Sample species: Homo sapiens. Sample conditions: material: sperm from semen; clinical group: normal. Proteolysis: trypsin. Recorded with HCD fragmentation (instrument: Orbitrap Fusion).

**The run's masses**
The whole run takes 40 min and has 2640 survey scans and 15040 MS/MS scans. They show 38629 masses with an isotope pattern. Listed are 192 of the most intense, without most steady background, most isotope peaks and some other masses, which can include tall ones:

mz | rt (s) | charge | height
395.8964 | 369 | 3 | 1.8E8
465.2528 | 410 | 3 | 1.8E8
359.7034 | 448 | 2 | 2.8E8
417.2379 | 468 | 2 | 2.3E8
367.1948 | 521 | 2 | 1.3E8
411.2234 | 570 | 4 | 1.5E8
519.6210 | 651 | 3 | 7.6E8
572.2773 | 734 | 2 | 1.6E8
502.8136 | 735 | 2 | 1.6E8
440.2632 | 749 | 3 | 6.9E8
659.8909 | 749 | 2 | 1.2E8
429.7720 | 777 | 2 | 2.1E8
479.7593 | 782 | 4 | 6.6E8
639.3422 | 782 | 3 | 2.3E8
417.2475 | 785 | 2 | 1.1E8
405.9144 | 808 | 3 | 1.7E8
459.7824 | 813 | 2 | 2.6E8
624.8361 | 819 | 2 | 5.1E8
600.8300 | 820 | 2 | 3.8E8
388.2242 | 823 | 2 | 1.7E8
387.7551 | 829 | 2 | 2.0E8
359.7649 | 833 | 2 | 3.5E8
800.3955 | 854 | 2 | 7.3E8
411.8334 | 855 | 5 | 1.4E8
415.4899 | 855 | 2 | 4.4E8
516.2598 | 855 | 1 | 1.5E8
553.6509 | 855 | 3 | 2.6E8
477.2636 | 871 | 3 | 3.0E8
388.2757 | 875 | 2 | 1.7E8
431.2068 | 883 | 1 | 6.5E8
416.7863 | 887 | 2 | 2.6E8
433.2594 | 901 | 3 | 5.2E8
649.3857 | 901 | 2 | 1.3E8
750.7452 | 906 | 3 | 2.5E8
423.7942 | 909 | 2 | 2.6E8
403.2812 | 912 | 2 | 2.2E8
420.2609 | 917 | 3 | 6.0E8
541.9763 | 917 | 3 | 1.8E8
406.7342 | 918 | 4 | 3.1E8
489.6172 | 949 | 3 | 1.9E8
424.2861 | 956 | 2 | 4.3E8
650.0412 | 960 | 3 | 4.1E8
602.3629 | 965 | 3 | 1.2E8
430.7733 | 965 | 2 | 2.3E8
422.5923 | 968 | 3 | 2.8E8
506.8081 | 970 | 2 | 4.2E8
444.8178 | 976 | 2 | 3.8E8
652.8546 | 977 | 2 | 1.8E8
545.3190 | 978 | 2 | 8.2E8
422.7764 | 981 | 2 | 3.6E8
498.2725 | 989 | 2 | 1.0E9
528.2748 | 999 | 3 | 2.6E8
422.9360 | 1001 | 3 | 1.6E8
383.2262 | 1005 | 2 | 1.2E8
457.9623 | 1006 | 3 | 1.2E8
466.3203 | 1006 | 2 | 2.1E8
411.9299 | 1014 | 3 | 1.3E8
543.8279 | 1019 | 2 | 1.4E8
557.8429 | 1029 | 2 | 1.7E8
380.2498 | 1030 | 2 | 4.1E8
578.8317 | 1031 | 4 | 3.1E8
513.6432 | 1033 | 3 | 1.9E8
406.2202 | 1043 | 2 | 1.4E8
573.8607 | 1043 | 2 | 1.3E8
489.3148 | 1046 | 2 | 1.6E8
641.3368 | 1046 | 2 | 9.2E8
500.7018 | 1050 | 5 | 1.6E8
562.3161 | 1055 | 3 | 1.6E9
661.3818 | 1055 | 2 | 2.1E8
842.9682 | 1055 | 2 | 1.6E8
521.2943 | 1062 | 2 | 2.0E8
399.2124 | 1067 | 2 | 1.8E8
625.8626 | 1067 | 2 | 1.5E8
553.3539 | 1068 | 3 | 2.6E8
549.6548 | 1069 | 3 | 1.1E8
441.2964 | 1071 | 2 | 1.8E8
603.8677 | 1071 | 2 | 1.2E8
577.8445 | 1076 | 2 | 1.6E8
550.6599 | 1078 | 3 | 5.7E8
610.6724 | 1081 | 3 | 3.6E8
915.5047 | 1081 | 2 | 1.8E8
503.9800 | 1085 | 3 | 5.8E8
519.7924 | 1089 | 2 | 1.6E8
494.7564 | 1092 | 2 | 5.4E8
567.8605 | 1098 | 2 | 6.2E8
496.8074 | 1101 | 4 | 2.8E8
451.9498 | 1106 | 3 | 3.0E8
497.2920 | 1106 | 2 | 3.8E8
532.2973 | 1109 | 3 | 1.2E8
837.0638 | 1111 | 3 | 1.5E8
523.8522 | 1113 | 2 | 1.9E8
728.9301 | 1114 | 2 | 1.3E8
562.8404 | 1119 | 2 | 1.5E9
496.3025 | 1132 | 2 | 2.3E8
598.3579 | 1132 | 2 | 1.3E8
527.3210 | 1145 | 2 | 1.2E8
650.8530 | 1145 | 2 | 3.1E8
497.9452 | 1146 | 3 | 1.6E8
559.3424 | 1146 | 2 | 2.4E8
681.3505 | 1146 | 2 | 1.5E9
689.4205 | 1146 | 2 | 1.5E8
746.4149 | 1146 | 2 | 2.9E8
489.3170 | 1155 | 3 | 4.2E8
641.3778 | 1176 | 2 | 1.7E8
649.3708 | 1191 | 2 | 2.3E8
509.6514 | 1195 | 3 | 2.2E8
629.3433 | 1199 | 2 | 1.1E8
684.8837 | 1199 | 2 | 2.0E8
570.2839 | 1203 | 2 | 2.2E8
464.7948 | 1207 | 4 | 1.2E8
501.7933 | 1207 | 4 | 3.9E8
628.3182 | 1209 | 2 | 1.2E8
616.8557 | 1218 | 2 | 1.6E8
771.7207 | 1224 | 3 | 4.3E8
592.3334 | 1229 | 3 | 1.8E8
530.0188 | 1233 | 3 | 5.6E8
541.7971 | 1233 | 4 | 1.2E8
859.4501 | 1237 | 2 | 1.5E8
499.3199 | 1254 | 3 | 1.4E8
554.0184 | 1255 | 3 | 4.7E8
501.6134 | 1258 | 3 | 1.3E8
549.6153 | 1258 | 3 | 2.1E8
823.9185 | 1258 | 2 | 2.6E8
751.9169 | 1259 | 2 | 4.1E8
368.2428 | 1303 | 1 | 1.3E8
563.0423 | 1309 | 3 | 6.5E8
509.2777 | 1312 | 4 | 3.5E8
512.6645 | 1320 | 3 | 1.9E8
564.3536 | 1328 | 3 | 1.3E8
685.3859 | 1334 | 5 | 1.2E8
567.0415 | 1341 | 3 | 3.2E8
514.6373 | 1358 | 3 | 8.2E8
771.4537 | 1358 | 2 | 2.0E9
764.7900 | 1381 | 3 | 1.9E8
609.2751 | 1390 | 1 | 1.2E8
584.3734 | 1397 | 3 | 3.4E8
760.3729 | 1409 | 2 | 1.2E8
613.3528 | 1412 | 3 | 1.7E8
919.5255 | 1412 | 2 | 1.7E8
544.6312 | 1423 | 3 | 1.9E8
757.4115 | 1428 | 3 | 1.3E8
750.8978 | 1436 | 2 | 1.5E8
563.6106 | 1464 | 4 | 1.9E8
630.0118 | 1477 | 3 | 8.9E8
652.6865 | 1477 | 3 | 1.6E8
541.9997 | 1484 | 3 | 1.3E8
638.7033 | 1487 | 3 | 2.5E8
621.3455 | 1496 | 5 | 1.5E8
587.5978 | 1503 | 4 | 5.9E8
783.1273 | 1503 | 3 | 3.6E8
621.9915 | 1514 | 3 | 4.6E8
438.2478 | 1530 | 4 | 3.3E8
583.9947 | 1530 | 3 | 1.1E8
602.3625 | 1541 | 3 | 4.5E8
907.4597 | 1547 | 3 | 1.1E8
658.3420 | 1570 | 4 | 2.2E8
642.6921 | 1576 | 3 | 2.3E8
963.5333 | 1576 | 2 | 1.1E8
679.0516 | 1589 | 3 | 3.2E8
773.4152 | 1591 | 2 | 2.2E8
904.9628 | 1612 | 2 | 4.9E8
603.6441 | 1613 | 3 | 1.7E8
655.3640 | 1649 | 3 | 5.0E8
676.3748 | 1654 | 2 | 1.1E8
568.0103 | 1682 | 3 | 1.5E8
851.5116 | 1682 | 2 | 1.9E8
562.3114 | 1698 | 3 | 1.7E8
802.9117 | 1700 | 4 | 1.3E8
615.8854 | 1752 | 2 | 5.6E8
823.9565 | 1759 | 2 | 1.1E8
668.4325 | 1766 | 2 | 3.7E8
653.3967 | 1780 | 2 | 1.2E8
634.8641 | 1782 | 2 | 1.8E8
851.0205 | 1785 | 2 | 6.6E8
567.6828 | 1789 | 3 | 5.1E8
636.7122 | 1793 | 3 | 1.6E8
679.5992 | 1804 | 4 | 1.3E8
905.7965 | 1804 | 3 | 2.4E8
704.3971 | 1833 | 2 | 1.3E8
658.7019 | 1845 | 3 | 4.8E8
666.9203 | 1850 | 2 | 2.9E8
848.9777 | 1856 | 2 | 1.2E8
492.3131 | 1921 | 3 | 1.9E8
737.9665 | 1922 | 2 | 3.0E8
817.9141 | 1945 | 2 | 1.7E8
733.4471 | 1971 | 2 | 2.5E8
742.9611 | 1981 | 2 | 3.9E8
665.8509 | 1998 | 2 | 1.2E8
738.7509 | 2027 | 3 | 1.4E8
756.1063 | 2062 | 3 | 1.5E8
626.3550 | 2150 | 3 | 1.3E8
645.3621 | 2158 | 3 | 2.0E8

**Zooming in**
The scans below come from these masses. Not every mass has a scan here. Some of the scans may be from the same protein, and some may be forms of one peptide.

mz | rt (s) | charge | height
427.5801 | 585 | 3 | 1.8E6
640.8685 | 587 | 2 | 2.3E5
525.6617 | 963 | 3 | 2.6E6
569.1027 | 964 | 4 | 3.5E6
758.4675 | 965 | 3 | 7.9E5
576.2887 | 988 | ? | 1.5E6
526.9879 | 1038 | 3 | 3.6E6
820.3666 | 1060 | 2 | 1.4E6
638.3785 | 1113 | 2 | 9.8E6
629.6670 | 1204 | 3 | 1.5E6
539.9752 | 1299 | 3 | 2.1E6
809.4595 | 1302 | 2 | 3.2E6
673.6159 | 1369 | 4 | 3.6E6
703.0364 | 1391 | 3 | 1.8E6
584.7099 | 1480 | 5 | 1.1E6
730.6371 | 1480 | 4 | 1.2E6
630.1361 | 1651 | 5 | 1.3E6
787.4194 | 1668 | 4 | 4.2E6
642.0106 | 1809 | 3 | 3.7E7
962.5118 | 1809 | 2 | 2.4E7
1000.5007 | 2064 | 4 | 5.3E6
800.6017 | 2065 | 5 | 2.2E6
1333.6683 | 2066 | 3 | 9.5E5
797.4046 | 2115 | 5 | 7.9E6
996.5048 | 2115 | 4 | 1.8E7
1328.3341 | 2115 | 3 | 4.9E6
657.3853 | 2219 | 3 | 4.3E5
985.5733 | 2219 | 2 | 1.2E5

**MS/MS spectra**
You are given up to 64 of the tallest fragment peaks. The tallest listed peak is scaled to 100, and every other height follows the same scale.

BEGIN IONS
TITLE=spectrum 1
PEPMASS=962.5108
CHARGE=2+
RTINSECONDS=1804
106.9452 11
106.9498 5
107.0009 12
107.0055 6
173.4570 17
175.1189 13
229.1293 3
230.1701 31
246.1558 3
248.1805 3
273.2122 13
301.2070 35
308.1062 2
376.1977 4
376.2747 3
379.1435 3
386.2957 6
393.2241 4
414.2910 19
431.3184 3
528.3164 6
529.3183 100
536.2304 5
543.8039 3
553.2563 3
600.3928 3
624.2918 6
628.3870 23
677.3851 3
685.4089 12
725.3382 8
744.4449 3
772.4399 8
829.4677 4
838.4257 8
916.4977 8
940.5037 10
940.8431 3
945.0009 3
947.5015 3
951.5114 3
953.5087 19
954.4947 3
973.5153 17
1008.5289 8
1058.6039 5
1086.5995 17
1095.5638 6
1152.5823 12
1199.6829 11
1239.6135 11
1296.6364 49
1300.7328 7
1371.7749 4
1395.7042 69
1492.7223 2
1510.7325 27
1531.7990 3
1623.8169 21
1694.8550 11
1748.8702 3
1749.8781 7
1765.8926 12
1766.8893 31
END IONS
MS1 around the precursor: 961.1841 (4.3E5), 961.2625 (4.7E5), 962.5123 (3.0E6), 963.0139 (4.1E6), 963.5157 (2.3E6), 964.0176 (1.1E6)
Assignment: [TMT6plex]-ALDVGSGSGILTAC[Carbamidomethyl]FAR [near certain]
Ions assigned:
- 175.12: y(1)+ +R
- 246.16: y(2)+ +A
- 393.22: y(3)+ +F
- 553.26: y(4)+ +C[Carbamidomethyl]
- 624.29: y(5)+ +A
- 725.34: y(6)+ +T
- 838.43: y(7)+ +L
- 951.51: y(8)+ +I
- 1008.53: y(9)+ +G
- 1095.56: y(10)+ +S
- 1152.58: y(11)+ +G
- 1239.61: y(12)+ +S
- 1296.64: y(13)+ +G
- 1395.70: y(14)+ +V
- 1510.73: y(15)+ +D
- 1623.82: y(16)+ +L
- 301.21: b(1)+ +[TMT6plex]-A
- 414.29: b(2)+ +L
- 529.32: b(3)+ +D
- 628.39: b(4)+ +V
- 685.41: b(5)+ +G
- 772.44: b(6)+ +S
- 829.47: b(7)+ +G
- 916.50: b(8)+ +S
- 973.52: b(9)+ +G
- 1086.60: b(10)+ +I
- 1199.68: b(11)+ +L
- 1300.73: b(12)+ +T
- 1371.77: b(13)+ +A
- 1531.80: b(14)+ +C[Carbamidomethyl]
- 229.13: y(2)-NH3+
- 376.20: y(3)-NH3+
- 536.23: y(4)-NH3+
- 1492.72: y(15)-H2O+
- 273.21: a(1)+
- 386.30: a(2)+
- 600.39: a(4)+
- 744.44: a(6)+
- 1058.60: a(10)+
- 953.51: parent-H2O++
- 308.11: int C[Carbamidomethyl]F
- 379.14: int AC[Carbamidomethyl]F
- 230.17: whole tag

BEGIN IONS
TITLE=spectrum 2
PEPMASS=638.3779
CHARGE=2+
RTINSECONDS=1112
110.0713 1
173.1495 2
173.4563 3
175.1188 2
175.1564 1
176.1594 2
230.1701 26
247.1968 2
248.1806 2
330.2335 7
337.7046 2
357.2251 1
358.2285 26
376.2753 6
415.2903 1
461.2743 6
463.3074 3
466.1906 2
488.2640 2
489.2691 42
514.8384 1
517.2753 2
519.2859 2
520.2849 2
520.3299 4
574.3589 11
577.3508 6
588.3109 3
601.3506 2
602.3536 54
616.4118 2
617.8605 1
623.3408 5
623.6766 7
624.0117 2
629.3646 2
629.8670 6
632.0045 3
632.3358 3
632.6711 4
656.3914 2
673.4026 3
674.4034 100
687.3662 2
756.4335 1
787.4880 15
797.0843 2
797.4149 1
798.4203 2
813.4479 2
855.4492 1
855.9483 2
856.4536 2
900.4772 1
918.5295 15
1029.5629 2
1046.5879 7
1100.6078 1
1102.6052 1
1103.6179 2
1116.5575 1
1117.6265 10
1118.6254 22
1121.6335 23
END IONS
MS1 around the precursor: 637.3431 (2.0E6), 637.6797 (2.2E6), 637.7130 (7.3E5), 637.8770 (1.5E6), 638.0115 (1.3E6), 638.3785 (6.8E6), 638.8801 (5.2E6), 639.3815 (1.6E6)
Assignment: [TMT6plex]-QMLPGGSK[TMT6plex] [near certain]
Ions assigned:
- 376.28: y(1)+ +K[TMT6plex]
- 463.31: y(2)+ +S
- 520.33: y(3)+ +G
- 577.35: y(4)+ +G
- 674.40: y(5)+ +P
- 337.70: y(5)++
- 787.49: y(6)+ +L
- 918.53: y(7)+ +M
- 358.23: b(1)+ +[TMT6plex]-Q
- 489.27: b(2)+ +M
- 602.35: b(3)+ +L
- 756.43: b(5)+ +PG
- 813.45: b(6)+ +G
- 900.48: b(7)+ +S
- 656.39: y(5)-H2O+
- 330.23: a(1)+
- 461.27: a(2)+
- 574.36: a(3)+
- 629.87: parent-NH3++
- 230.17: whole tag

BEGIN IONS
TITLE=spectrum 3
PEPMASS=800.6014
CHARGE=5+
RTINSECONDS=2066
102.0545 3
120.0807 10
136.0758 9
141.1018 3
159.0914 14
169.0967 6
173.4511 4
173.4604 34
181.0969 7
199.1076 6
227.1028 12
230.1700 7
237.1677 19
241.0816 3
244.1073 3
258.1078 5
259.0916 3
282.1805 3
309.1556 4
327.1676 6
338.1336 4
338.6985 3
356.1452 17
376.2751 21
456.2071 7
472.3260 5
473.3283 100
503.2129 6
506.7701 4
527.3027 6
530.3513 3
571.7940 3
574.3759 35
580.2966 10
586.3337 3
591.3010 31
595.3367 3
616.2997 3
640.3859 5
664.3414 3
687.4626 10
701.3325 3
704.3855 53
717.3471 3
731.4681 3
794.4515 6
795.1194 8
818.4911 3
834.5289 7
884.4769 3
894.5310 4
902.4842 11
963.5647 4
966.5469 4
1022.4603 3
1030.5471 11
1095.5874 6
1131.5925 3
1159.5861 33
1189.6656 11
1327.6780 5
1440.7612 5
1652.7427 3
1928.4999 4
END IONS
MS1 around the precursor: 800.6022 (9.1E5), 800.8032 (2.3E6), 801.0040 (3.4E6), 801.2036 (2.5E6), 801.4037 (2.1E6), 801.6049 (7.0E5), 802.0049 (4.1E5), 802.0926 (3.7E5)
Assignment: [TMT6plex]-VM[Oxidation]DLPTQEPALGTTC[Carbamidomethyl]YASGWGSIEPEEFLTPK[TMT6plex] [very likely]
Ions assigned:
- 376.28: y(1)+ +K[TMT6plex]
- 473.33: y(2)+ +P
- 237.17: y(2)++
- 574.38: y(3)+ +T
- 687.46: y(4)+ +L
- 834.53: y(5)+ +F
- 963.56: y(6)+ +E
- 1189.67: y(8)+ +PE
- 595.34: y(8)++
- 591.30: b(3)+ +[TMT6plex]-VM[Oxidation]D
- 704.39: b(4)+ +L
- 902.48: b(6)+ +PT
- 1030.55: b(7)+ +Q
- 1159.59: b(8)+ +E
- 1327.68: b(10)+ +PA
- 1440.76: b(11)+ +L
- 586.33: y(8)-H2O++
- 527.30: b(3)-CH4SO+
- 640.39: b(4)-CH4SO+
- 884.48: b(6)-H2O+
- 966.55: b(7)-CH4SO+
- 1095.59: b(8)-CH4SO+
- 1131.59: a(8)+
- 141.10: int PA-CO
- 169.10: int PA
- 181.10: int PT-H2O
- 199.11: int PT
- 227.10: int EP
- 241.08: int EE-H2O
- 244.11: int GW
- 258.11: int QE
- 259.09: int EE
- 282.18: int PAL
- 309.16: int PTQ-H2O
- 327.17: int PTQ
- 338.13: int EPE-H2O
- 356.15: int EPE
- 456.21: int PTQE
- 503.21: int PEEF
- 616.30: int PEEFL
- 717.35: int PEEFLT
- 102.05: immonium E
- 120.08: immonium F
- 136.08: immonium Y
- 159.09: immonium W
- 230.17: whole tag

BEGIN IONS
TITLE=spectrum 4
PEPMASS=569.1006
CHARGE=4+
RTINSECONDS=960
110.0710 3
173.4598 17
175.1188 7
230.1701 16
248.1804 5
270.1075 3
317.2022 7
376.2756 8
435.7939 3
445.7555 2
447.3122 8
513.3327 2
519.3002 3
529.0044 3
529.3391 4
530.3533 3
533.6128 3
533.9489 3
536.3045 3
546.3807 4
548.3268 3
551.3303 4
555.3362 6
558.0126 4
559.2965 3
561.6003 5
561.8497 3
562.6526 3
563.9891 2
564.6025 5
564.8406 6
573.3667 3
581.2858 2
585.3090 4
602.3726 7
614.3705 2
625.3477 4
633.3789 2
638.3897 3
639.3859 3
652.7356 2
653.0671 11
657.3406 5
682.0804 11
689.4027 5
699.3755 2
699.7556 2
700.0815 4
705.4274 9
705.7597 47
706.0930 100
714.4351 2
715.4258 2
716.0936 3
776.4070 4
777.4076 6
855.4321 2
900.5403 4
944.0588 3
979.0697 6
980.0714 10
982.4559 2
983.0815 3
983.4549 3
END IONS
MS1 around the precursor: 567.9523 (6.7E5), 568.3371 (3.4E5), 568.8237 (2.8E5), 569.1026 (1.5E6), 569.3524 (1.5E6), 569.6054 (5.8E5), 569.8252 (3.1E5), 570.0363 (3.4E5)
Assignment: [TMT6plex]-SPVK[TMT6plex]EEVK[TMT6plex]SPEK[TMT6plex] [near certain]
Ions assigned:
- 376.28: y(1)+ +K[TMT6plex]
- 602.37: y(3)+ +PE
- 689.40: y(4)+ +S
- 573.37: y(6)++ +VK[TMT6plex]
- 653.07: y(11)+++
- 317.20: b(1)+ +[TMT6plex]-S
- 435.79: b(4)++ +PVK[TMT6plex]
- 564.84: b(6)++ +EE
- 614.37: b(7)++ +V
- 529.00: b(8)+++ +K[TMT6plex]
- 558.01: b(9)+++ +S
- 633.38: b(11)+++ +PE
- 564.60: parent-H2O++++
- 230.17: whole tag
- 529.34: b(8)+++ iso1

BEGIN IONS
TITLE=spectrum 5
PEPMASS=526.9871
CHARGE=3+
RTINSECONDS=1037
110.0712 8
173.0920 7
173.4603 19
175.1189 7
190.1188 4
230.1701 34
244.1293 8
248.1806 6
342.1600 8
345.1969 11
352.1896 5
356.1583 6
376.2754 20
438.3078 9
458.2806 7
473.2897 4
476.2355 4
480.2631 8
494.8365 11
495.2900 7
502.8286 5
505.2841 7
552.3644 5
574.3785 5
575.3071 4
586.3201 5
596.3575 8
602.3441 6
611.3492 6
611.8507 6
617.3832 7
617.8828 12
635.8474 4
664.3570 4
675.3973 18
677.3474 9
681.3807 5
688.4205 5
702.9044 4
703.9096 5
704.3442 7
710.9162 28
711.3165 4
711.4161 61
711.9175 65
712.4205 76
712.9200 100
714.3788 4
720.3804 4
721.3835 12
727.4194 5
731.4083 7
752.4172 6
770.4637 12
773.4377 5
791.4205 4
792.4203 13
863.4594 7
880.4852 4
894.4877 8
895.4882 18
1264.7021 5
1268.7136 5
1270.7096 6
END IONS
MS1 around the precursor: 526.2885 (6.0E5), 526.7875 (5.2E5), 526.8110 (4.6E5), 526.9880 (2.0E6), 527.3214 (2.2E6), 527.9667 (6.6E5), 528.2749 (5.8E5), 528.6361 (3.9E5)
Assignment: [TMT6plex]-DMVEAAK[TMT6plex]K[TMT6plex] [very likely]
Ions assigned:
- 376.28: y(1)+ +K[TMT6plex]
- 438.31: y(4)++ +AAK[TMT6plex]
- 502.83: y(5)++ +E
- 552.36: y(6)++ +V
- 617.88: y(7)++ +M
- 345.20: b(1)+ +[TMT6plex]-D
- 476.24: b(2)+ +M
- 575.31: b(3)+ +V
- 704.34: b(4)+ +E
- 602.34: b(7)++ +AAK[TMT6plex]
- 230.17: whole tag

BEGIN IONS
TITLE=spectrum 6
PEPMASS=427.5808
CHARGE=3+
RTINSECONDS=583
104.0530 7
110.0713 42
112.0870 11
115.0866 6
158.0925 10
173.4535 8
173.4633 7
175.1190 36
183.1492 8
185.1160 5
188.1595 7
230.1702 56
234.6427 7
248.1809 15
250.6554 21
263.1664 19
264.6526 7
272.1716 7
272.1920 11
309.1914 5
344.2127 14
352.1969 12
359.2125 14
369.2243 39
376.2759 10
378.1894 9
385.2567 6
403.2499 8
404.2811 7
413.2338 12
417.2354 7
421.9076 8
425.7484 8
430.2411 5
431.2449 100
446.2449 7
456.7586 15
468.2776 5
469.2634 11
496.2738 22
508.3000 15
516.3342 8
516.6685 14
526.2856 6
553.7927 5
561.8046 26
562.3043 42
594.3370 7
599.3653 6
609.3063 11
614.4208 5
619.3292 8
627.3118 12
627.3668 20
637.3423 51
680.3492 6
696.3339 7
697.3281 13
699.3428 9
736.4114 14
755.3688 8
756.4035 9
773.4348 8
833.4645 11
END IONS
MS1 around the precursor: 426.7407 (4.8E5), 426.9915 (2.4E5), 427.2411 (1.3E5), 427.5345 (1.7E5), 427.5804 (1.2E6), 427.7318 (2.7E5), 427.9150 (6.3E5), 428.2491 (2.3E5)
Assignment: [TMT6plex]-NSPVERPPR [near certain]
Ions assigned:
- 175.12: y(1)+ +R
- 272.17: y(2)+ +P
- 369.22: y(3)+ +P
- 185.12: y(3)++
- 263.17: y(4)++ +R
- 425.75: y(7)++ +PVE
- 469.26: y(8)++ +S
- 344.21: b(1)+ +[TMT6plex]-N
- 431.24: b(2)+ +S
- 627.37: b(4)+ +PV
- 756.40: b(5)+ +E
- 456.76: b(6)++ +R
- 158.09: y(1)-NH3+
- 352.20: y(3)-NH3+
- 508.30: y(4)-NH3+
- 637.34: y(5)-NH3+
- 736.41: y(6)-NH3+
- 833.46: y(7)-NH3+
- 417.24: y(7)-NH3++
- 413.23: b(2)-H2O+
- 403.25: a(2)+
- 421.91: parent-NH3+++
- 112.09: immonium R-NH3
- 230.17: whole tag

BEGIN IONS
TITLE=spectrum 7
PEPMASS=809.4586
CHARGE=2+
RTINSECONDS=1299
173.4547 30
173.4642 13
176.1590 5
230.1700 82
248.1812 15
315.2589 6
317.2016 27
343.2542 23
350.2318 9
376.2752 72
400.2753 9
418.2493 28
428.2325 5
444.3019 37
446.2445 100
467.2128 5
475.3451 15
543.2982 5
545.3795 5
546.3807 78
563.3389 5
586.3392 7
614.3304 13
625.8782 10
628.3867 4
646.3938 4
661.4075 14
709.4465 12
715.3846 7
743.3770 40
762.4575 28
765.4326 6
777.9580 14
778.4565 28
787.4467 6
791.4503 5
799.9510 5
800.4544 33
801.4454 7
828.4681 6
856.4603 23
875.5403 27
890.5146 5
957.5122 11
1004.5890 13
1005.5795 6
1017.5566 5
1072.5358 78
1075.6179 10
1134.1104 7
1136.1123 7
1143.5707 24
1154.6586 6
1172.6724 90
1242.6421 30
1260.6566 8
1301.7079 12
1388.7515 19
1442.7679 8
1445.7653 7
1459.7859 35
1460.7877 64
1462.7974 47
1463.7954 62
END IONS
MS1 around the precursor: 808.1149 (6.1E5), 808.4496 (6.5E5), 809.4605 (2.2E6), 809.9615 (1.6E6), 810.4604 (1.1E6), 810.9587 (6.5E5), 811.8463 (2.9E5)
Assignment: [TMT6plex]-SEPAELTDAVK[TMT6plex] [near certain]
Ions assigned:
- 376.28: y(1)+ +K[TMT6plex]
- 475.35: y(2)+ +V
- 546.38: y(3)+ +A
- 661.41: y(4)+ +D
- 762.46: y(5)+ +T
- 875.54: y(6)+ +L
- 1004.59: y(7)+ +E
- 1075.62: y(8)+ +A
- 1172.67: y(9)+ +P
- 1301.71: y(10)+ +E
- 317.20: b(1)+ +[TMT6plex]-S
- 446.24: b(2)+ +E
- 543.30: b(3)+ +P
- 614.33: b(4)+ +A
- 743.38: b(5)+ +E
- 856.46: b(6)+ +L
- 957.51: b(7)+ +T
- 1072.54: b(8)+ +D
- 1143.57: b(9)+ +A
- 1242.64: b(10)+ +V
- 1154.66: y(9)-H2O+
- 428.23: b(2)-H2O+
- 418.25: a(2)+
- 586.34: a(4)+
- 715.38: a(5)+
- 828.47: a(6)+
- 800.45: parent-H2O++
- 230.17: whole tag

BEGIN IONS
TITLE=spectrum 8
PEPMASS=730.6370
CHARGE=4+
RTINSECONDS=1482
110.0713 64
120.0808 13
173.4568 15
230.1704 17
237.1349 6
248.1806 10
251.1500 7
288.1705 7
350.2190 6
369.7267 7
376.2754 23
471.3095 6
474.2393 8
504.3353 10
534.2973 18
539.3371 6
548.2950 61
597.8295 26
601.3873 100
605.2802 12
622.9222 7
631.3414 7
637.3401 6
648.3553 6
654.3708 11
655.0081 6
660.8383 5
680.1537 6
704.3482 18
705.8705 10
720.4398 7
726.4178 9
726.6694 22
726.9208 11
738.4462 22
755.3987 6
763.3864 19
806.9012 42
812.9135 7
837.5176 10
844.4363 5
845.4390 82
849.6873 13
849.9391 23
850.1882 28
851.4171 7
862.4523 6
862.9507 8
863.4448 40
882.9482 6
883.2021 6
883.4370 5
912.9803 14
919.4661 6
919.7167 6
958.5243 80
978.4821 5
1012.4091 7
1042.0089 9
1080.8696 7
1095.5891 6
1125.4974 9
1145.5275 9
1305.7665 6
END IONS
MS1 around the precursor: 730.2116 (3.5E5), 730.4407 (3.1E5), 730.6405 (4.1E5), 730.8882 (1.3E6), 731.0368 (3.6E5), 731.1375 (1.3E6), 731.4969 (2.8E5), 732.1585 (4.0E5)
Assignment: [TMT6plex]-LQC[Carbamidomethyl]VDLHVISN[Deamidated]DVC[Carbamidomethyl]AQVHPQK[TMT6plex] [near certain]
Ions assigned:
- 376.28: y(1)+ +K[TMT6plex]
- 504.34: y(2)+ +Q
- 601.39: y(3)+ +P
- 738.45: y(4)+ +H
- 369.73: y(4)++
- 837.52: y(5)+ +V
- 648.36: y(9)++
- 705.87: y(10)++ +D
- 763.39: y(11)++ +N[Deamidated]
- 806.90: y(12)++ +S
- 863.44: y(13)++ +I
- 912.98: y(14)++ +V
- 471.31: b(2)+ +[TMT6plex]-LQ
- 631.34: b(3)+ +C[Carbamidomethyl]
- 845.44: b(5)+ +VD
- 958.52: b(6)+ +L
- 1095.59: b(7)+ +H
- 548.30: b(7)++
- 597.83: b(8)++ +V
- 654.37: b(9)++ +I
- 755.40: b(11)++ +SN[Deamidated]
- 812.91: b(12)++ +D
- 862.45: b(13)++ +V
- 1042.01: b(16)++ +C[Carbamidomethyl]AQ
- 720.44: y(4)-H2O+
- 237.13: int HV
- 251.15: int LH
- 350.22: int LHV
- 110.07: immonium H
- 230.17: whole tag
- 862.95: b(13)++ iso1

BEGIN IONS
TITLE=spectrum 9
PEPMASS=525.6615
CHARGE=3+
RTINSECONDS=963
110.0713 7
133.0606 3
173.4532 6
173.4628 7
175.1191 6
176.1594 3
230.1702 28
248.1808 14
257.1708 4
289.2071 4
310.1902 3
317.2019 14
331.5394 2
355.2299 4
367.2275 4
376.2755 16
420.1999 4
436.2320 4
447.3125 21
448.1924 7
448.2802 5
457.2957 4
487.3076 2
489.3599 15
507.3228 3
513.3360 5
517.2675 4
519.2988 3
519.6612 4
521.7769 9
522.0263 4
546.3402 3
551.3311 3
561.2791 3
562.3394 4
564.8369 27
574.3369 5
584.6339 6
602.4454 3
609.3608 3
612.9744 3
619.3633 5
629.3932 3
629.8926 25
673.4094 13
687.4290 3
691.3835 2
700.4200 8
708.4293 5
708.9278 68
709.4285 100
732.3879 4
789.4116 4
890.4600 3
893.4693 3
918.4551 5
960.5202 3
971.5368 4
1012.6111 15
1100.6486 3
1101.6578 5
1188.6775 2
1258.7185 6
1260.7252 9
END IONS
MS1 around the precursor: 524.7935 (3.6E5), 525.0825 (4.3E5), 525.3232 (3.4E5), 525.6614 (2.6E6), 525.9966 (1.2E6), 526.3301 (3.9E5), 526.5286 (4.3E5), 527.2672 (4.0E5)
Assignment: [TMT6plex]-SPLK[TMT6plex]EDAK[TMT6plex] [near certain]
Ions assigned:
- 376.28: y(1)+ +K[TMT6plex]
- 447.31: y(2)+ +A
- 562.34: y(3)+ +D
- 691.38: y(4)+ +E
- 629.89: y(7)++ +PLK[TMT6plex]
- 317.20: b(1)+ +[TMT6plex]-S
- 507.32: b(5)++
- 564.84: b(6)++ +D
- 289.21: a(1)+
- 519.66: parent-H2O+++
- 230.17: whole tag

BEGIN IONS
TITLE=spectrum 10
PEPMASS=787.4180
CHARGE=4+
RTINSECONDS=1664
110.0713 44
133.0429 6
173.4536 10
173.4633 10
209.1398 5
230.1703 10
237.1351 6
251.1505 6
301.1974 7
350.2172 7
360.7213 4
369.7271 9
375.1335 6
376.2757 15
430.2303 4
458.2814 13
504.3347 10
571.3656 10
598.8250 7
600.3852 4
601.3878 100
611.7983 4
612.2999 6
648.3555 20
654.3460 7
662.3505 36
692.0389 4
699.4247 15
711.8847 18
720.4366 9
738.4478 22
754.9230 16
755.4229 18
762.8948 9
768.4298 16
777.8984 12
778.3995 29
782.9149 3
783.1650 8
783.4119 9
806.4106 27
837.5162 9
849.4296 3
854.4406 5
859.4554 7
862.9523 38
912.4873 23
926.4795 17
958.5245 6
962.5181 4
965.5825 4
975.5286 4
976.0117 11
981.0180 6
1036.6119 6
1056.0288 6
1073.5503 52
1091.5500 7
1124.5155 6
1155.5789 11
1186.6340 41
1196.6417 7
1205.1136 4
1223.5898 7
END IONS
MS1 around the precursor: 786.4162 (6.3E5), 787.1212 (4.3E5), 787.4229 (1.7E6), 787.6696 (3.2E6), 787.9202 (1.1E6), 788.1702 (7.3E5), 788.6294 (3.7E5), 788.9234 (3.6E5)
Compared with scan 8, this peptide measures about 227.12 Da heavier. Shared peaks include scan 8's y(1)+, y(2)+, y(3)+, y(4)+, y(4)++, y(5)+ and y(9)++. Shifted by that mass, divided by the ion's charge: scan 8's b(12)++ to 926.48 (b(13)++ here), b(13)++ to 976.01 (b(14)++ here), b(16)++ to 1155.58 (b(17)++ here).
Assignment: [TMT6plex]-K[Succinyl]LQC[Carbamidomethyl]VDLHVISNDVC[Carbamidomethyl]AQVHPQK[TMT6plex] [very likely]
Ions assigned:
- 376.28: y(1)+ +K[TMT6plex]
- 504.33: y(2)+ +Q
- 601.39: y(3)+ +P
- 301.20: y(3)++
- 738.45: y(4)+ +H
- 369.73: y(4)++
- 837.52: y(5)+ +V
- 965.58: y(6)+ +Q
- 1036.61: y(7)+ +A
- 1196.64: y(8)+ +C[Carbamidomethyl]
- 598.83: y(8)++
- 648.36: y(9)++ +V
- 762.89: y(11)++ +ND
- 806.41: y(12)++ +S
- 862.95: y(13)++ +I
- 912.49: y(14)++ +V
- 981.02: y(15)++ +H
- 654.35: y(15)+++
- 692.04: y(16)+++ +L
- 458.28: b(1)+ +[TMT6plex]-K[Succinyl]
- 571.37: b(2)+ +L
- 699.42: b(3)+ +Q
- 350.22: b(3)++
- 859.46: b(4)+ +C[Carbamidomethyl]
- 430.23: b(4)++
- 958.52: b(5)+ +V
- 1073.55: b(6)+ +D
- 1186.63: b(7)+ +L
- 662.35: b(8)++ +H
- 711.88: b(9)++ +V
- 768.43: b(10)++ +I
- 926.48: b(13)++ +SND
- 976.01: b(14)++ +V
- 1056.03: b(15)++ +C[Carbamidomethyl]
- 1091.55: b(16)++ +A
- 1155.58: b(17)++ +Q
- 1205.11: b(18)++ +V
- 849.43: b(19)+++ +H
- 720.44: y(4)-H2O+
- 854.44: y(13)-NH3++
- 782.91: parent-H2O++++
- 783.17: parent-NH3++++
- 209.14: int HV-CO
- 237.14: int HV
- 251.15: int LH
- 375.13: int C[Carbamidomethyl]VD
- 110.07: immonium H
- 133.04: immonium C(cam)
- 230.17: whole tag
- 783.41: parent-NH3++++ iso1

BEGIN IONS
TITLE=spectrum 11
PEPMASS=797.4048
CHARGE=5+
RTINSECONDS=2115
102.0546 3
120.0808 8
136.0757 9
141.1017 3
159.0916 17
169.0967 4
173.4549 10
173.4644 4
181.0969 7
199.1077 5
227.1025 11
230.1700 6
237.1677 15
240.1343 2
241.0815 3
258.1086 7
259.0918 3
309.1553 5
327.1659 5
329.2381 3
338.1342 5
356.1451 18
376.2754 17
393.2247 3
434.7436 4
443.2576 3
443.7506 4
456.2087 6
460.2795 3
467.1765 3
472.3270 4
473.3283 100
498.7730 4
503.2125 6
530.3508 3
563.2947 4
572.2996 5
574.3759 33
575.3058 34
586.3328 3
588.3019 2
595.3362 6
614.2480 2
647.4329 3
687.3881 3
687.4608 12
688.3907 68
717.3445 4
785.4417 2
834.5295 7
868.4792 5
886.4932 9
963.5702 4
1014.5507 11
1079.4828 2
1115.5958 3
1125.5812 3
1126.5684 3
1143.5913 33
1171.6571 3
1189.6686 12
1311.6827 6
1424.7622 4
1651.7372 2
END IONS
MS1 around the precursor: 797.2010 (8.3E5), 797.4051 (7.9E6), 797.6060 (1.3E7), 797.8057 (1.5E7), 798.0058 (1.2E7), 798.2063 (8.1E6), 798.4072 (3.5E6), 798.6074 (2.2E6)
Against scan 3, the neutral mass is about 15.98 Da lighter. The peaks in common include scan 3's y(2)+, y(2)++, y(3)+, y(4)+, y(5)+, y(6)+, y(8)+ and y(8)++. Shifted by that mass: scan 3's b(3)+ to 575.31, b(4)+ to 688.39, b(6)+ to 886.49, b(7)+ to 1014.55, b(8)+ to 1143.59.
Assignment: [TMT6plex]-VMDLPTQEPALGTTC[Carbamidomethyl]YASGWGSIEPEEFLTPK[TMT6plex] [near certain]
Ions assigned:
- 376.28: y(1)+ +K[TMT6plex]
- 473.33: y(2)+ +P
- 237.17: y(2)++
- 574.38: y(3)+ +T
- 687.46: y(4)+ +L
- 834.53: y(5)+ +F
- 963.57: y(6)+ +E
- 1189.67: y(8)+ +PE
- 595.34: y(8)++
- 329.24: b(1)+ +[TMT6plex]-V
- 460.28: b(2)+ +M
- 575.31: b(3)+ +D
- 688.39: b(4)+ +L
- 785.44: b(5)+ +P
- 886.49: b(6)+ +T
- 1014.55: b(7)+ +Q
- 1143.59: b(8)+ +E
- 1311.68: b(10)+ +PA
- 1424.76: b(11)+ +L
- 1171.66: y(8)-H2O+
- 586.33: y(8)-H2O++
- 868.48: b(6)-H2O+
- 1125.58: b(8)-H2O+
- 1126.57: b(8)-NH3+
- 1115.60: a(8)+
- 141.10: int PA-CO
- 169.10: int PA
- 181.10: int PT-H2O
- 199.11: int PT
- 227.10: int EP
- 241.08: int EE-H2O
- 258.11: int QE
- 259.09: int EE
- 309.16: int PTQ-H2O
- 327.17: int PTQ
- 338.13: int EPE-H2O
- 356.15: int EPE
- 456.21: int PTQE
- 503.21: int PEEF
- 717.34: int PEEFLT
- 102.05: immonium E
- 120.08: immonium F
- 136.08: immonium Y
- 159.09: immonium W
- 230.17: whole tag

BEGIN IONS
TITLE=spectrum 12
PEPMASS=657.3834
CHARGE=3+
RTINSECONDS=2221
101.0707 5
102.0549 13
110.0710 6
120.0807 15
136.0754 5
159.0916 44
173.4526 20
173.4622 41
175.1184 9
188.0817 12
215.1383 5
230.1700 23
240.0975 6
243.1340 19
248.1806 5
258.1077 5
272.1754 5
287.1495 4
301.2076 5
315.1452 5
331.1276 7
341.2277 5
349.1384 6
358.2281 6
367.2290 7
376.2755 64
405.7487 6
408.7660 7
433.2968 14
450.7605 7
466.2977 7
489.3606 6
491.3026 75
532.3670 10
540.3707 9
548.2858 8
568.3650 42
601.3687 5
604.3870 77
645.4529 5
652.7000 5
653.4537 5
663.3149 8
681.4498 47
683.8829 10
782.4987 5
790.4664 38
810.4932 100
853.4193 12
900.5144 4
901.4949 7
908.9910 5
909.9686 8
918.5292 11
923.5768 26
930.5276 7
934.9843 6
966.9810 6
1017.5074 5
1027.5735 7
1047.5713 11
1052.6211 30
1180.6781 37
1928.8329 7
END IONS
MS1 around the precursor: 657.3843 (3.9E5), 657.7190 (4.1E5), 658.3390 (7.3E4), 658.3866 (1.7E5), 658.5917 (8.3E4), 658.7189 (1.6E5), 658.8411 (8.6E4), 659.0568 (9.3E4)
Assignment: [TMT6plex]-AGPILELEQWIDK[TMT6plex] [near certain]
Ions assigned:
- 376.28: y(1)+ +K[TMT6plex]
- 491.30: y(2)+ +D
- 604.39: y(3)+ +I
- 790.47: y(4)+ +W
- 918.53: y(5)+ +Q
- 1047.57: y(6)+ +E
- 301.21: b(1)+ +[TMT6plex]-A
- 358.23: b(2)+ +G
- 568.37: b(4)+ +PI
- 681.45: b(5)+ +L
- 810.49: b(6)+ +E
- 923.58: b(7)+ +L
- 1052.62: b(8)+ +E
- 1180.68: b(9)+ +Q
- 900.51: y(5)-H2O+
- 901.49: y(5)-NH3+
- 450.76: y(5)-H2O++
- 540.37: a(4)+
- 653.45: a(5)+
- 782.50: a(6)+
- 215.14: int LE-CO
- 240.10: int EQ-H2O
- 243.13: int LE
- 258.11: int EQ
- 287.15: int QW-CO
- 315.15: int QW
- 101.07: immonium Q
- 102.05: immonium E
- 159.09: immonium W
- 230.17: whole tag

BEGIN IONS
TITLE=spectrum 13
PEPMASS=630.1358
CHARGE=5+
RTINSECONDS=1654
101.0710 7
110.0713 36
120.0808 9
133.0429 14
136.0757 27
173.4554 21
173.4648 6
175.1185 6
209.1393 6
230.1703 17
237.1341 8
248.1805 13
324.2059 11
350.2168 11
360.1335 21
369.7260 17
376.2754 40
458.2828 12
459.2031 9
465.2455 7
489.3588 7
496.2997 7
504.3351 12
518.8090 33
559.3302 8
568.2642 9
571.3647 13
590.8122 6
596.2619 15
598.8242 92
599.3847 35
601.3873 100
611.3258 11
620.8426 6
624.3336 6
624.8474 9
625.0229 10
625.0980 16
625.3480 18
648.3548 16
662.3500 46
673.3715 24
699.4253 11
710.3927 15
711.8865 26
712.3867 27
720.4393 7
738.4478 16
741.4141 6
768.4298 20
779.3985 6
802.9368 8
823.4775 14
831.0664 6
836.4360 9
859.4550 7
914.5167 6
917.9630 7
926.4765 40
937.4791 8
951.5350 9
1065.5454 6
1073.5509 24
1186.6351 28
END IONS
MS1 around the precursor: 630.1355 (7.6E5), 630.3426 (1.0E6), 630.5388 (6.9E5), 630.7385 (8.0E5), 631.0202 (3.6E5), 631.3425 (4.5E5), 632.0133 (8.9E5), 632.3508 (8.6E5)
The same neutral mass as scan 10, at another charge and at about the same time. Recurring here: scan 10's b(13)++, y(1)+, y(2)+, y(3)+, y(4)+, y(4)++, y(8)++ and y(9)++.
Assignment: [TMT6plex]-K[Succinyl]LQC[Carbamidomethyl]VDLHVISNDVC[Carbamidomethyl]AQVHPQK[TMT6plex] [very likely]
Ions assigned:
- 376.28: y(1)+ +K[TMT6plex]
- 504.34: y(2)+ +Q
- 601.39: y(3)+ +P
- 738.45: y(4)+ +H
- 369.73: y(4)++
- 518.81: y(7)++ +AQV
- 598.82: y(8)++ +C[Carbamidomethyl]
- 648.35: y(9)++ +V
- 458.28: b(1)+ +[TMT6plex]-K[Succinyl]
- 571.36: b(2)+ +L
- 699.43: b(3)+ +Q
- 350.22: b(3)++
- 859.46: b(4)+ +C[Carbamidomethyl]
- 1073.55: b(6)+ +VD
- 1186.64: b(7)+ +L
- 662.35: b(8)++ +H
- 711.89: b(9)++ +V
- 768.43: b(10)++ +I
- 926.48: b(13)++ +SND
- 720.44: y(4)-H2O+
- 802.94: b(11)-H2O++
- 917.96: b(13)-NH3++
- 209.14: int HV-CO
- 237.13: int HV
- 360.13: int C[Carbamidomethyl]AQ
- 459.20: int VC[Carbamidomethyl]AQ
- 465.25: int VDLH
- 101.07: immonium Q
- 110.07: immonium H
- 133.04: immonium C(cam)
- 230.17: whole tag
- 712.39: b(9)++ iso1

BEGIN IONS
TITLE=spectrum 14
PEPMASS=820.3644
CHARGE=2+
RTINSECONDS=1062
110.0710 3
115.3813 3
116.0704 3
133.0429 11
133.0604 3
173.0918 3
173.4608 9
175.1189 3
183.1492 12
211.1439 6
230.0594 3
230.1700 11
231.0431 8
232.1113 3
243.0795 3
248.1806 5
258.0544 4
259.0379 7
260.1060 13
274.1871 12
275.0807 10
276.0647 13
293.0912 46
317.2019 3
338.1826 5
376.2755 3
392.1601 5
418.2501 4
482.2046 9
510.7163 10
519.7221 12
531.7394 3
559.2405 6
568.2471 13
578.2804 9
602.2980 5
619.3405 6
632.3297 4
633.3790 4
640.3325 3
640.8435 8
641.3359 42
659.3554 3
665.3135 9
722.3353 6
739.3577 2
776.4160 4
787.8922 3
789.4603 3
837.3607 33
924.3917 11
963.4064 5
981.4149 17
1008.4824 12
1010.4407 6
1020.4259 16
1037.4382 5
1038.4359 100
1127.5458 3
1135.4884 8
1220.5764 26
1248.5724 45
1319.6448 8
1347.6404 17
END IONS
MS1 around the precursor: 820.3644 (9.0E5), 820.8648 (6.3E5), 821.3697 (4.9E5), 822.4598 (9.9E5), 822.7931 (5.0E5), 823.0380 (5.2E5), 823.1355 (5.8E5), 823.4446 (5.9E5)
Assignment: [TMT6plex]-STC[Carbamidomethyl]SGDSGGPLVC[Carbamidomethyl]N [near certain]
Ions assigned:
- 133.06: y(1)+ +N
- 293.09: y(2)+ +C[Carbamidomethyl]
- 392.16: y(3)+ +V
- 602.30: y(5)+ +PL
- 317.20: b(1)+ +[TMT6plex]-S
- 418.25: b(2)+ +T
- 578.28: b(3)+ +C[Carbamidomethyl]
- 665.31: b(4)+ +S
- 722.34: b(5)+ +G
- 837.36: b(6)+ +D
- 924.39: b(7)+ +S
- 981.41: b(8)+ +G
- 1038.44: b(9)+ +G
- 1135.49: b(10)+ +P
- 1248.57: b(11)+ +L
- 1347.64: b(12)+ +V
- 275.08: y(2)-H2O+
- 276.06: y(2)-NH3+
- 963.41: b(8)-H2O+
- 1020.43: b(9)-H2O+
- 1010.44: a(9)+
- 1220.58: a(11)+
- 1319.64: a(12)+
- 183.15: int PL-CO
- 211.14: int PL
- 232.11: int VC[Carbamidomethyl]-CO
- 260.11: int VC[Carbamidomethyl]
- 133.04: immonium C(cam)
- 230.17: whole tag

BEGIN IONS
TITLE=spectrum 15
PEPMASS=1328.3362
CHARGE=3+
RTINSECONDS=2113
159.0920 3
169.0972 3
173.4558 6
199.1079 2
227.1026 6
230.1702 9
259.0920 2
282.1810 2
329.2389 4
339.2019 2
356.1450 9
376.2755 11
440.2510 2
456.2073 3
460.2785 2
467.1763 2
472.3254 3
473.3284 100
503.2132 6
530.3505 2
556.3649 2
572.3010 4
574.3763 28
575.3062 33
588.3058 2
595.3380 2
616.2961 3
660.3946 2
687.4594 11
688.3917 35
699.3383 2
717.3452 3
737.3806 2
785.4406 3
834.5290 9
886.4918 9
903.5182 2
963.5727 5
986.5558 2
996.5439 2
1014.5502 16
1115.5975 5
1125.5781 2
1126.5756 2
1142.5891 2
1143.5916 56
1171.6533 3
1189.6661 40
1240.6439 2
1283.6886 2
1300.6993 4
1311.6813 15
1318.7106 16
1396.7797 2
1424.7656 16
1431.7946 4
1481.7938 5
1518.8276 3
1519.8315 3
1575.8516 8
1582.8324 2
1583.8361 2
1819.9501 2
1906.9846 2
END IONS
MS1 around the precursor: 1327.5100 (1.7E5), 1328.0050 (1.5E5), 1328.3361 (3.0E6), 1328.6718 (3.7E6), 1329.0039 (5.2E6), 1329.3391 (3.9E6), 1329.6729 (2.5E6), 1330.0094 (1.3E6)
The same neutral mass as scan 11, at another charge and at about the same time. The peaks in common include that scan's y(1)+, y(2)+, y(3)+, y(4)+, y(5)+, y(6)+, y(8)+ and y(8)++.
Assignment: [TMT6plex]-VMDLPTQEPALGTTC[Carbamidomethyl]YASGWGSIEPEEFLTPK[TMT6plex] [near certain]
Ions assigned:
- 376.28: y(1)+ +K[TMT6plex]
- 473.33: y(2)+ +P
- 574.38: y(3)+ +T
- 687.46: y(4)+ +L
- 834.53: y(5)+ +F
- 963.57: y(6)+ +E
- 1189.67: y(8)+ +PE
- 595.34: y(8)++
- 1318.71: y(9)+ +E
- 1431.79: y(10)+ +I
- 1518.83: y(11)+ +S
- 1575.85: y(12)+ +G
- 329.24: b(1)+ +[TMT6plex]-V
- 460.28: b(2)+ +M
- 575.31: b(3)+ +D
- 688.39: b(4)+ +L
- 785.44: b(5)+ +P
- 886.49: b(6)+ +T
- 1014.55: b(7)+ +Q
- 1143.59: b(8)+ +E
- 1240.64: b(9)+ +P
- 1311.68: b(10)+ +A
- 1424.77: b(11)+ +L
- 1481.79: b(12)+ +G
- 1582.83: b(13)+ +T
- 556.36: y(3)-H2O+
- 1171.65: y(8)-H2O+
- 1300.70: y(9)-H2O+
- 996.54: b(7)-H2O+
- 1125.58: b(8)-H2O+
- 1126.58: b(8)-NH3+
- 660.39: a(4)+
- 986.56: a(7)+
- 1115.60: a(8)+
- 1283.69: a(10)+
- 1396.78: a(11)+
- 169.10: int PA
- 199.11: int PT
- 227.10: int EP
- 259.09: int EE
- 282.18: int PAL
- 339.20: int PALG
- 356.15: int EPE
- 440.25: int LPTQ
- 456.21: int PTQE
- 503.21: int PEEF
- 616.30: int PEEFL
- 717.35: int PEEFLT
- 159.09: immonium W
- 230.17: whole tag
- 1519.83: y(11)+ iso1
- 1583.84: b(13)+ iso1

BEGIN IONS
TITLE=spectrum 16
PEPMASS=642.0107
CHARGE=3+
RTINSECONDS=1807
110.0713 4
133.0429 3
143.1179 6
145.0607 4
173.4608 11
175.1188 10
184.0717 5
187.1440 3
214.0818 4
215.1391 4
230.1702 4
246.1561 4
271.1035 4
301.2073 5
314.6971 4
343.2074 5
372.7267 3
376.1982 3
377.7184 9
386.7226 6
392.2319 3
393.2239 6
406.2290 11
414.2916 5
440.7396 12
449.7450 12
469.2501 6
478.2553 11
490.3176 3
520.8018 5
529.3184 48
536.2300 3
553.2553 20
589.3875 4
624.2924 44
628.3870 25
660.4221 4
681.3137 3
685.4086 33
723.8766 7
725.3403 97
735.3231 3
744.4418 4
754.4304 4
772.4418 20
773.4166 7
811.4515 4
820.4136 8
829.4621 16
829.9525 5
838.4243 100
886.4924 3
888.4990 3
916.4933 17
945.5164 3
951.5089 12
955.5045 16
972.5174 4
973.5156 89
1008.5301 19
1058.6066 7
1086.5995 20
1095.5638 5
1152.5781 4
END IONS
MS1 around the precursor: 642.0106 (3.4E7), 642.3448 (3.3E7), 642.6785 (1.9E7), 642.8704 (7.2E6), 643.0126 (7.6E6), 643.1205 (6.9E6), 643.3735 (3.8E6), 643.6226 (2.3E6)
Same neutral mass as scan 1, at another charge and at about the same time. Shared peaks include scan 1's y(4)+, y(5)+, y(6)+, y(7)+, y(8)+, y(9)+, y(10)+ and y(11)+.
Assignment: [TMT6plex]-ALDVGSGSGILTAC[Carbamidomethyl]FAR [near certain]
Ions assigned:
- 175.12: y(1)+ +R
- 246.16: y(2)+ +A
- 393.22: y(3)+ +F
- 553.26: y(4)+ +C[Carbamidomethyl]
- 624.29: y(5)+ +A
- 725.34: y(6)+ +T
- 838.42: y(7)+ +L
- 951.51: y(8)+ +I
- 1008.53: y(9)+ +G
- 1095.56: y(10)+ +S
- 1152.58: y(11)+ +G
- 301.21: b(1)+ +[TMT6plex]-A
- 414.29: b(2)+ +L
- 529.32: b(3)+ +D
- 628.39: b(4)+ +V
- 685.41: b(5)+ +G
- 772.44: b(6)+ +S
- 829.46: b(7)+ +G
- 916.49: b(8)+ +S
- 973.52: b(9)+ +G
- 1086.60: b(10)+ +I
- 376.20: y(3)-NH3+
- 536.23: y(4)-NH3+
- 820.41: y(7)-H2O+
- 754.43: b(6)-H2O+
- 811.45: b(7)-H2O+
- 955.50: b(9)-H2O+
- 744.44: a(6)+
- 888.50: a(8)+
- 945.52: a(9)+
- 1058.61: a(10)+
- 145.06: int GS
- 187.14: int LT-CO
- 215.14: int LT
- 133.04: immonium C(cam)
- 230.17: whole tag

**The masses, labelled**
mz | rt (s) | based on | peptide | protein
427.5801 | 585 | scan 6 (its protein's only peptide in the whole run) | [TMT6plex]-NSPVERPPR | USP19 (rests on one peptide)
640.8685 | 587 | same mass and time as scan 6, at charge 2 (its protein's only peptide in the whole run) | [TMT6plex]-NSPVERPPR | USP19 (rests on one peptide)
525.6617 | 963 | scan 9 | [TMT6plex]-SPLK[TMT6plex]EDAK[TMT6plex] | NEFH
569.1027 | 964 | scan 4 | [TMT6plex]-SPVK[TMT6plex]EEVK[TMT6plex]SPEK[TMT6plex] | NEFH
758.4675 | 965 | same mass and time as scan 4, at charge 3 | [TMT6plex]-SPVK[TMT6plex]EEVK[TMT6plex]SPEK[TMT6plex] | NEFH
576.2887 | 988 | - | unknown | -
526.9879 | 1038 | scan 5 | [TMT6plex]-DMVEAAK[TMT6plex]K[TMT6plex] | CFAP96
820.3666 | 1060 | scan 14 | [TMT6plex]-STC[Carbamidomethyl]SGDSGGPLVC[Carbamidomethyl]N | KLK3
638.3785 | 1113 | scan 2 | [TMT6plex]-QMLPGGSK[TMT6plex] | CFAP96
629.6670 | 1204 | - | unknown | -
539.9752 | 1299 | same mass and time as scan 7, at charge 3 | [TMT6plex]-SEPAELTDAVK[TMT6plex] | KLK3
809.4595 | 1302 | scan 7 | [TMT6plex]-SEPAELTDAVK[TMT6plex] | KLK3
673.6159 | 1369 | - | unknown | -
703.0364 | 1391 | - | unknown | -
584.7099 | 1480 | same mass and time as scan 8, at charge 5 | [TMT6plex]-LQC[Carbamidomethyl]VDLHVISN[Deamidated]DVC[Carbamidomethyl]AQVHPQK[TMT6plex] | KLK3
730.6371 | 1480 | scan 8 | [TMT6plex]-LQC[Carbamidomethyl]VDLHVISN[Deamidated]DVC[Carbamidomethyl]AQVHPQK[TMT6plex] | KLK3
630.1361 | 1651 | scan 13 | [TMT6plex]-K[Succinyl]LQC[Carbamidomethyl]VDLHVISNDVC[Carbamidomethyl]AQVHPQK[TMT6plex] | KLK3
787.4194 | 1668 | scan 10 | [TMT6plex]-K[Succinyl]LQC[Carbamidomethyl]VDLHVISNDVC[Carbamidomethyl]AQVHPQK[TMT6plex] | KLK3
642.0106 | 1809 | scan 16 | [TMT6plex]-ALDVGSGSGILTAC[Carbamidomethyl]FAR | PCMT1
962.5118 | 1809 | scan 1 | [TMT6plex]-ALDVGSGSGILTAC[Carbamidomethyl]FAR | PCMT1
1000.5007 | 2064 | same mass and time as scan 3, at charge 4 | [TMT6plex]-VM[Oxidation]DLPTQEPALGTTC[Carbamidomethyl]YASGWGSIEPEEFLTPK[TMT6plex] | KLK3
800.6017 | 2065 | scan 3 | [TMT6plex]-VM[Oxidation]DLPTQEPALGTTC[Carbamidomethyl]YASGWGSIEPEEFLTPK[TMT6plex] | KLK3
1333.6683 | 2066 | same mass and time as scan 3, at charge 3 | [TMT6plex]-VM[Oxidation]DLPTQEPALGTTC[Carbamidomethyl]YASGWGSIEPEEFLTPK[TMT6plex] | KLK3
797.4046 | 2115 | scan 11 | [TMT6plex]-VMDLPTQEPALGTTC[Carbamidomethyl]YASGWGSIEPEEFLTPK[TMT6plex] | KLK3
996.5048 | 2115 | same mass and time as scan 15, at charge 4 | [TMT6plex]-VMDLPTQEPALGTTC[Carbamidomethyl]YASGWGSIEPEEFLTPK[TMT6plex] | KLK3
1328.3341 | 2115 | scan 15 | [TMT6plex]-VMDLPTQEPALGTTC[Carbamidomethyl]YASGWGSIEPEEFLTPK[TMT6plex] | KLK3
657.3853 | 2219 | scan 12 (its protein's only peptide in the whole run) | [TMT6plex]-AGPILELEQWIDK[TMT6plex] | MMAB (rests on one peptide)
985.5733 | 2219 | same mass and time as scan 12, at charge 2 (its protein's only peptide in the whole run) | [TMT6plex]-AGPILELEQWIDK[TMT6plex] | MMAB (rests on one peptide)

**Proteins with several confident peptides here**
- Scans 2 and 5: 2 peptides of Cilia-and flagella-associated protein 96 (CFAP96, A7E2U8). These scans cover residues 45-52 and 85-92 of its 309 residues.
- Scans 3, 7, 8, 10, 11, 13, 14 and 15: 5 peptides of Prostate-specific antigen (KLK3, P07288). These scans cover residues 127-191 and 207-220 of its 261 residues.
- Scans 4 and 9: 2 peptides of Neurofilament heavy polypeptide (NEFH, P12036). These scans cover residues 787-798 and 801-808 of its 1020 residues.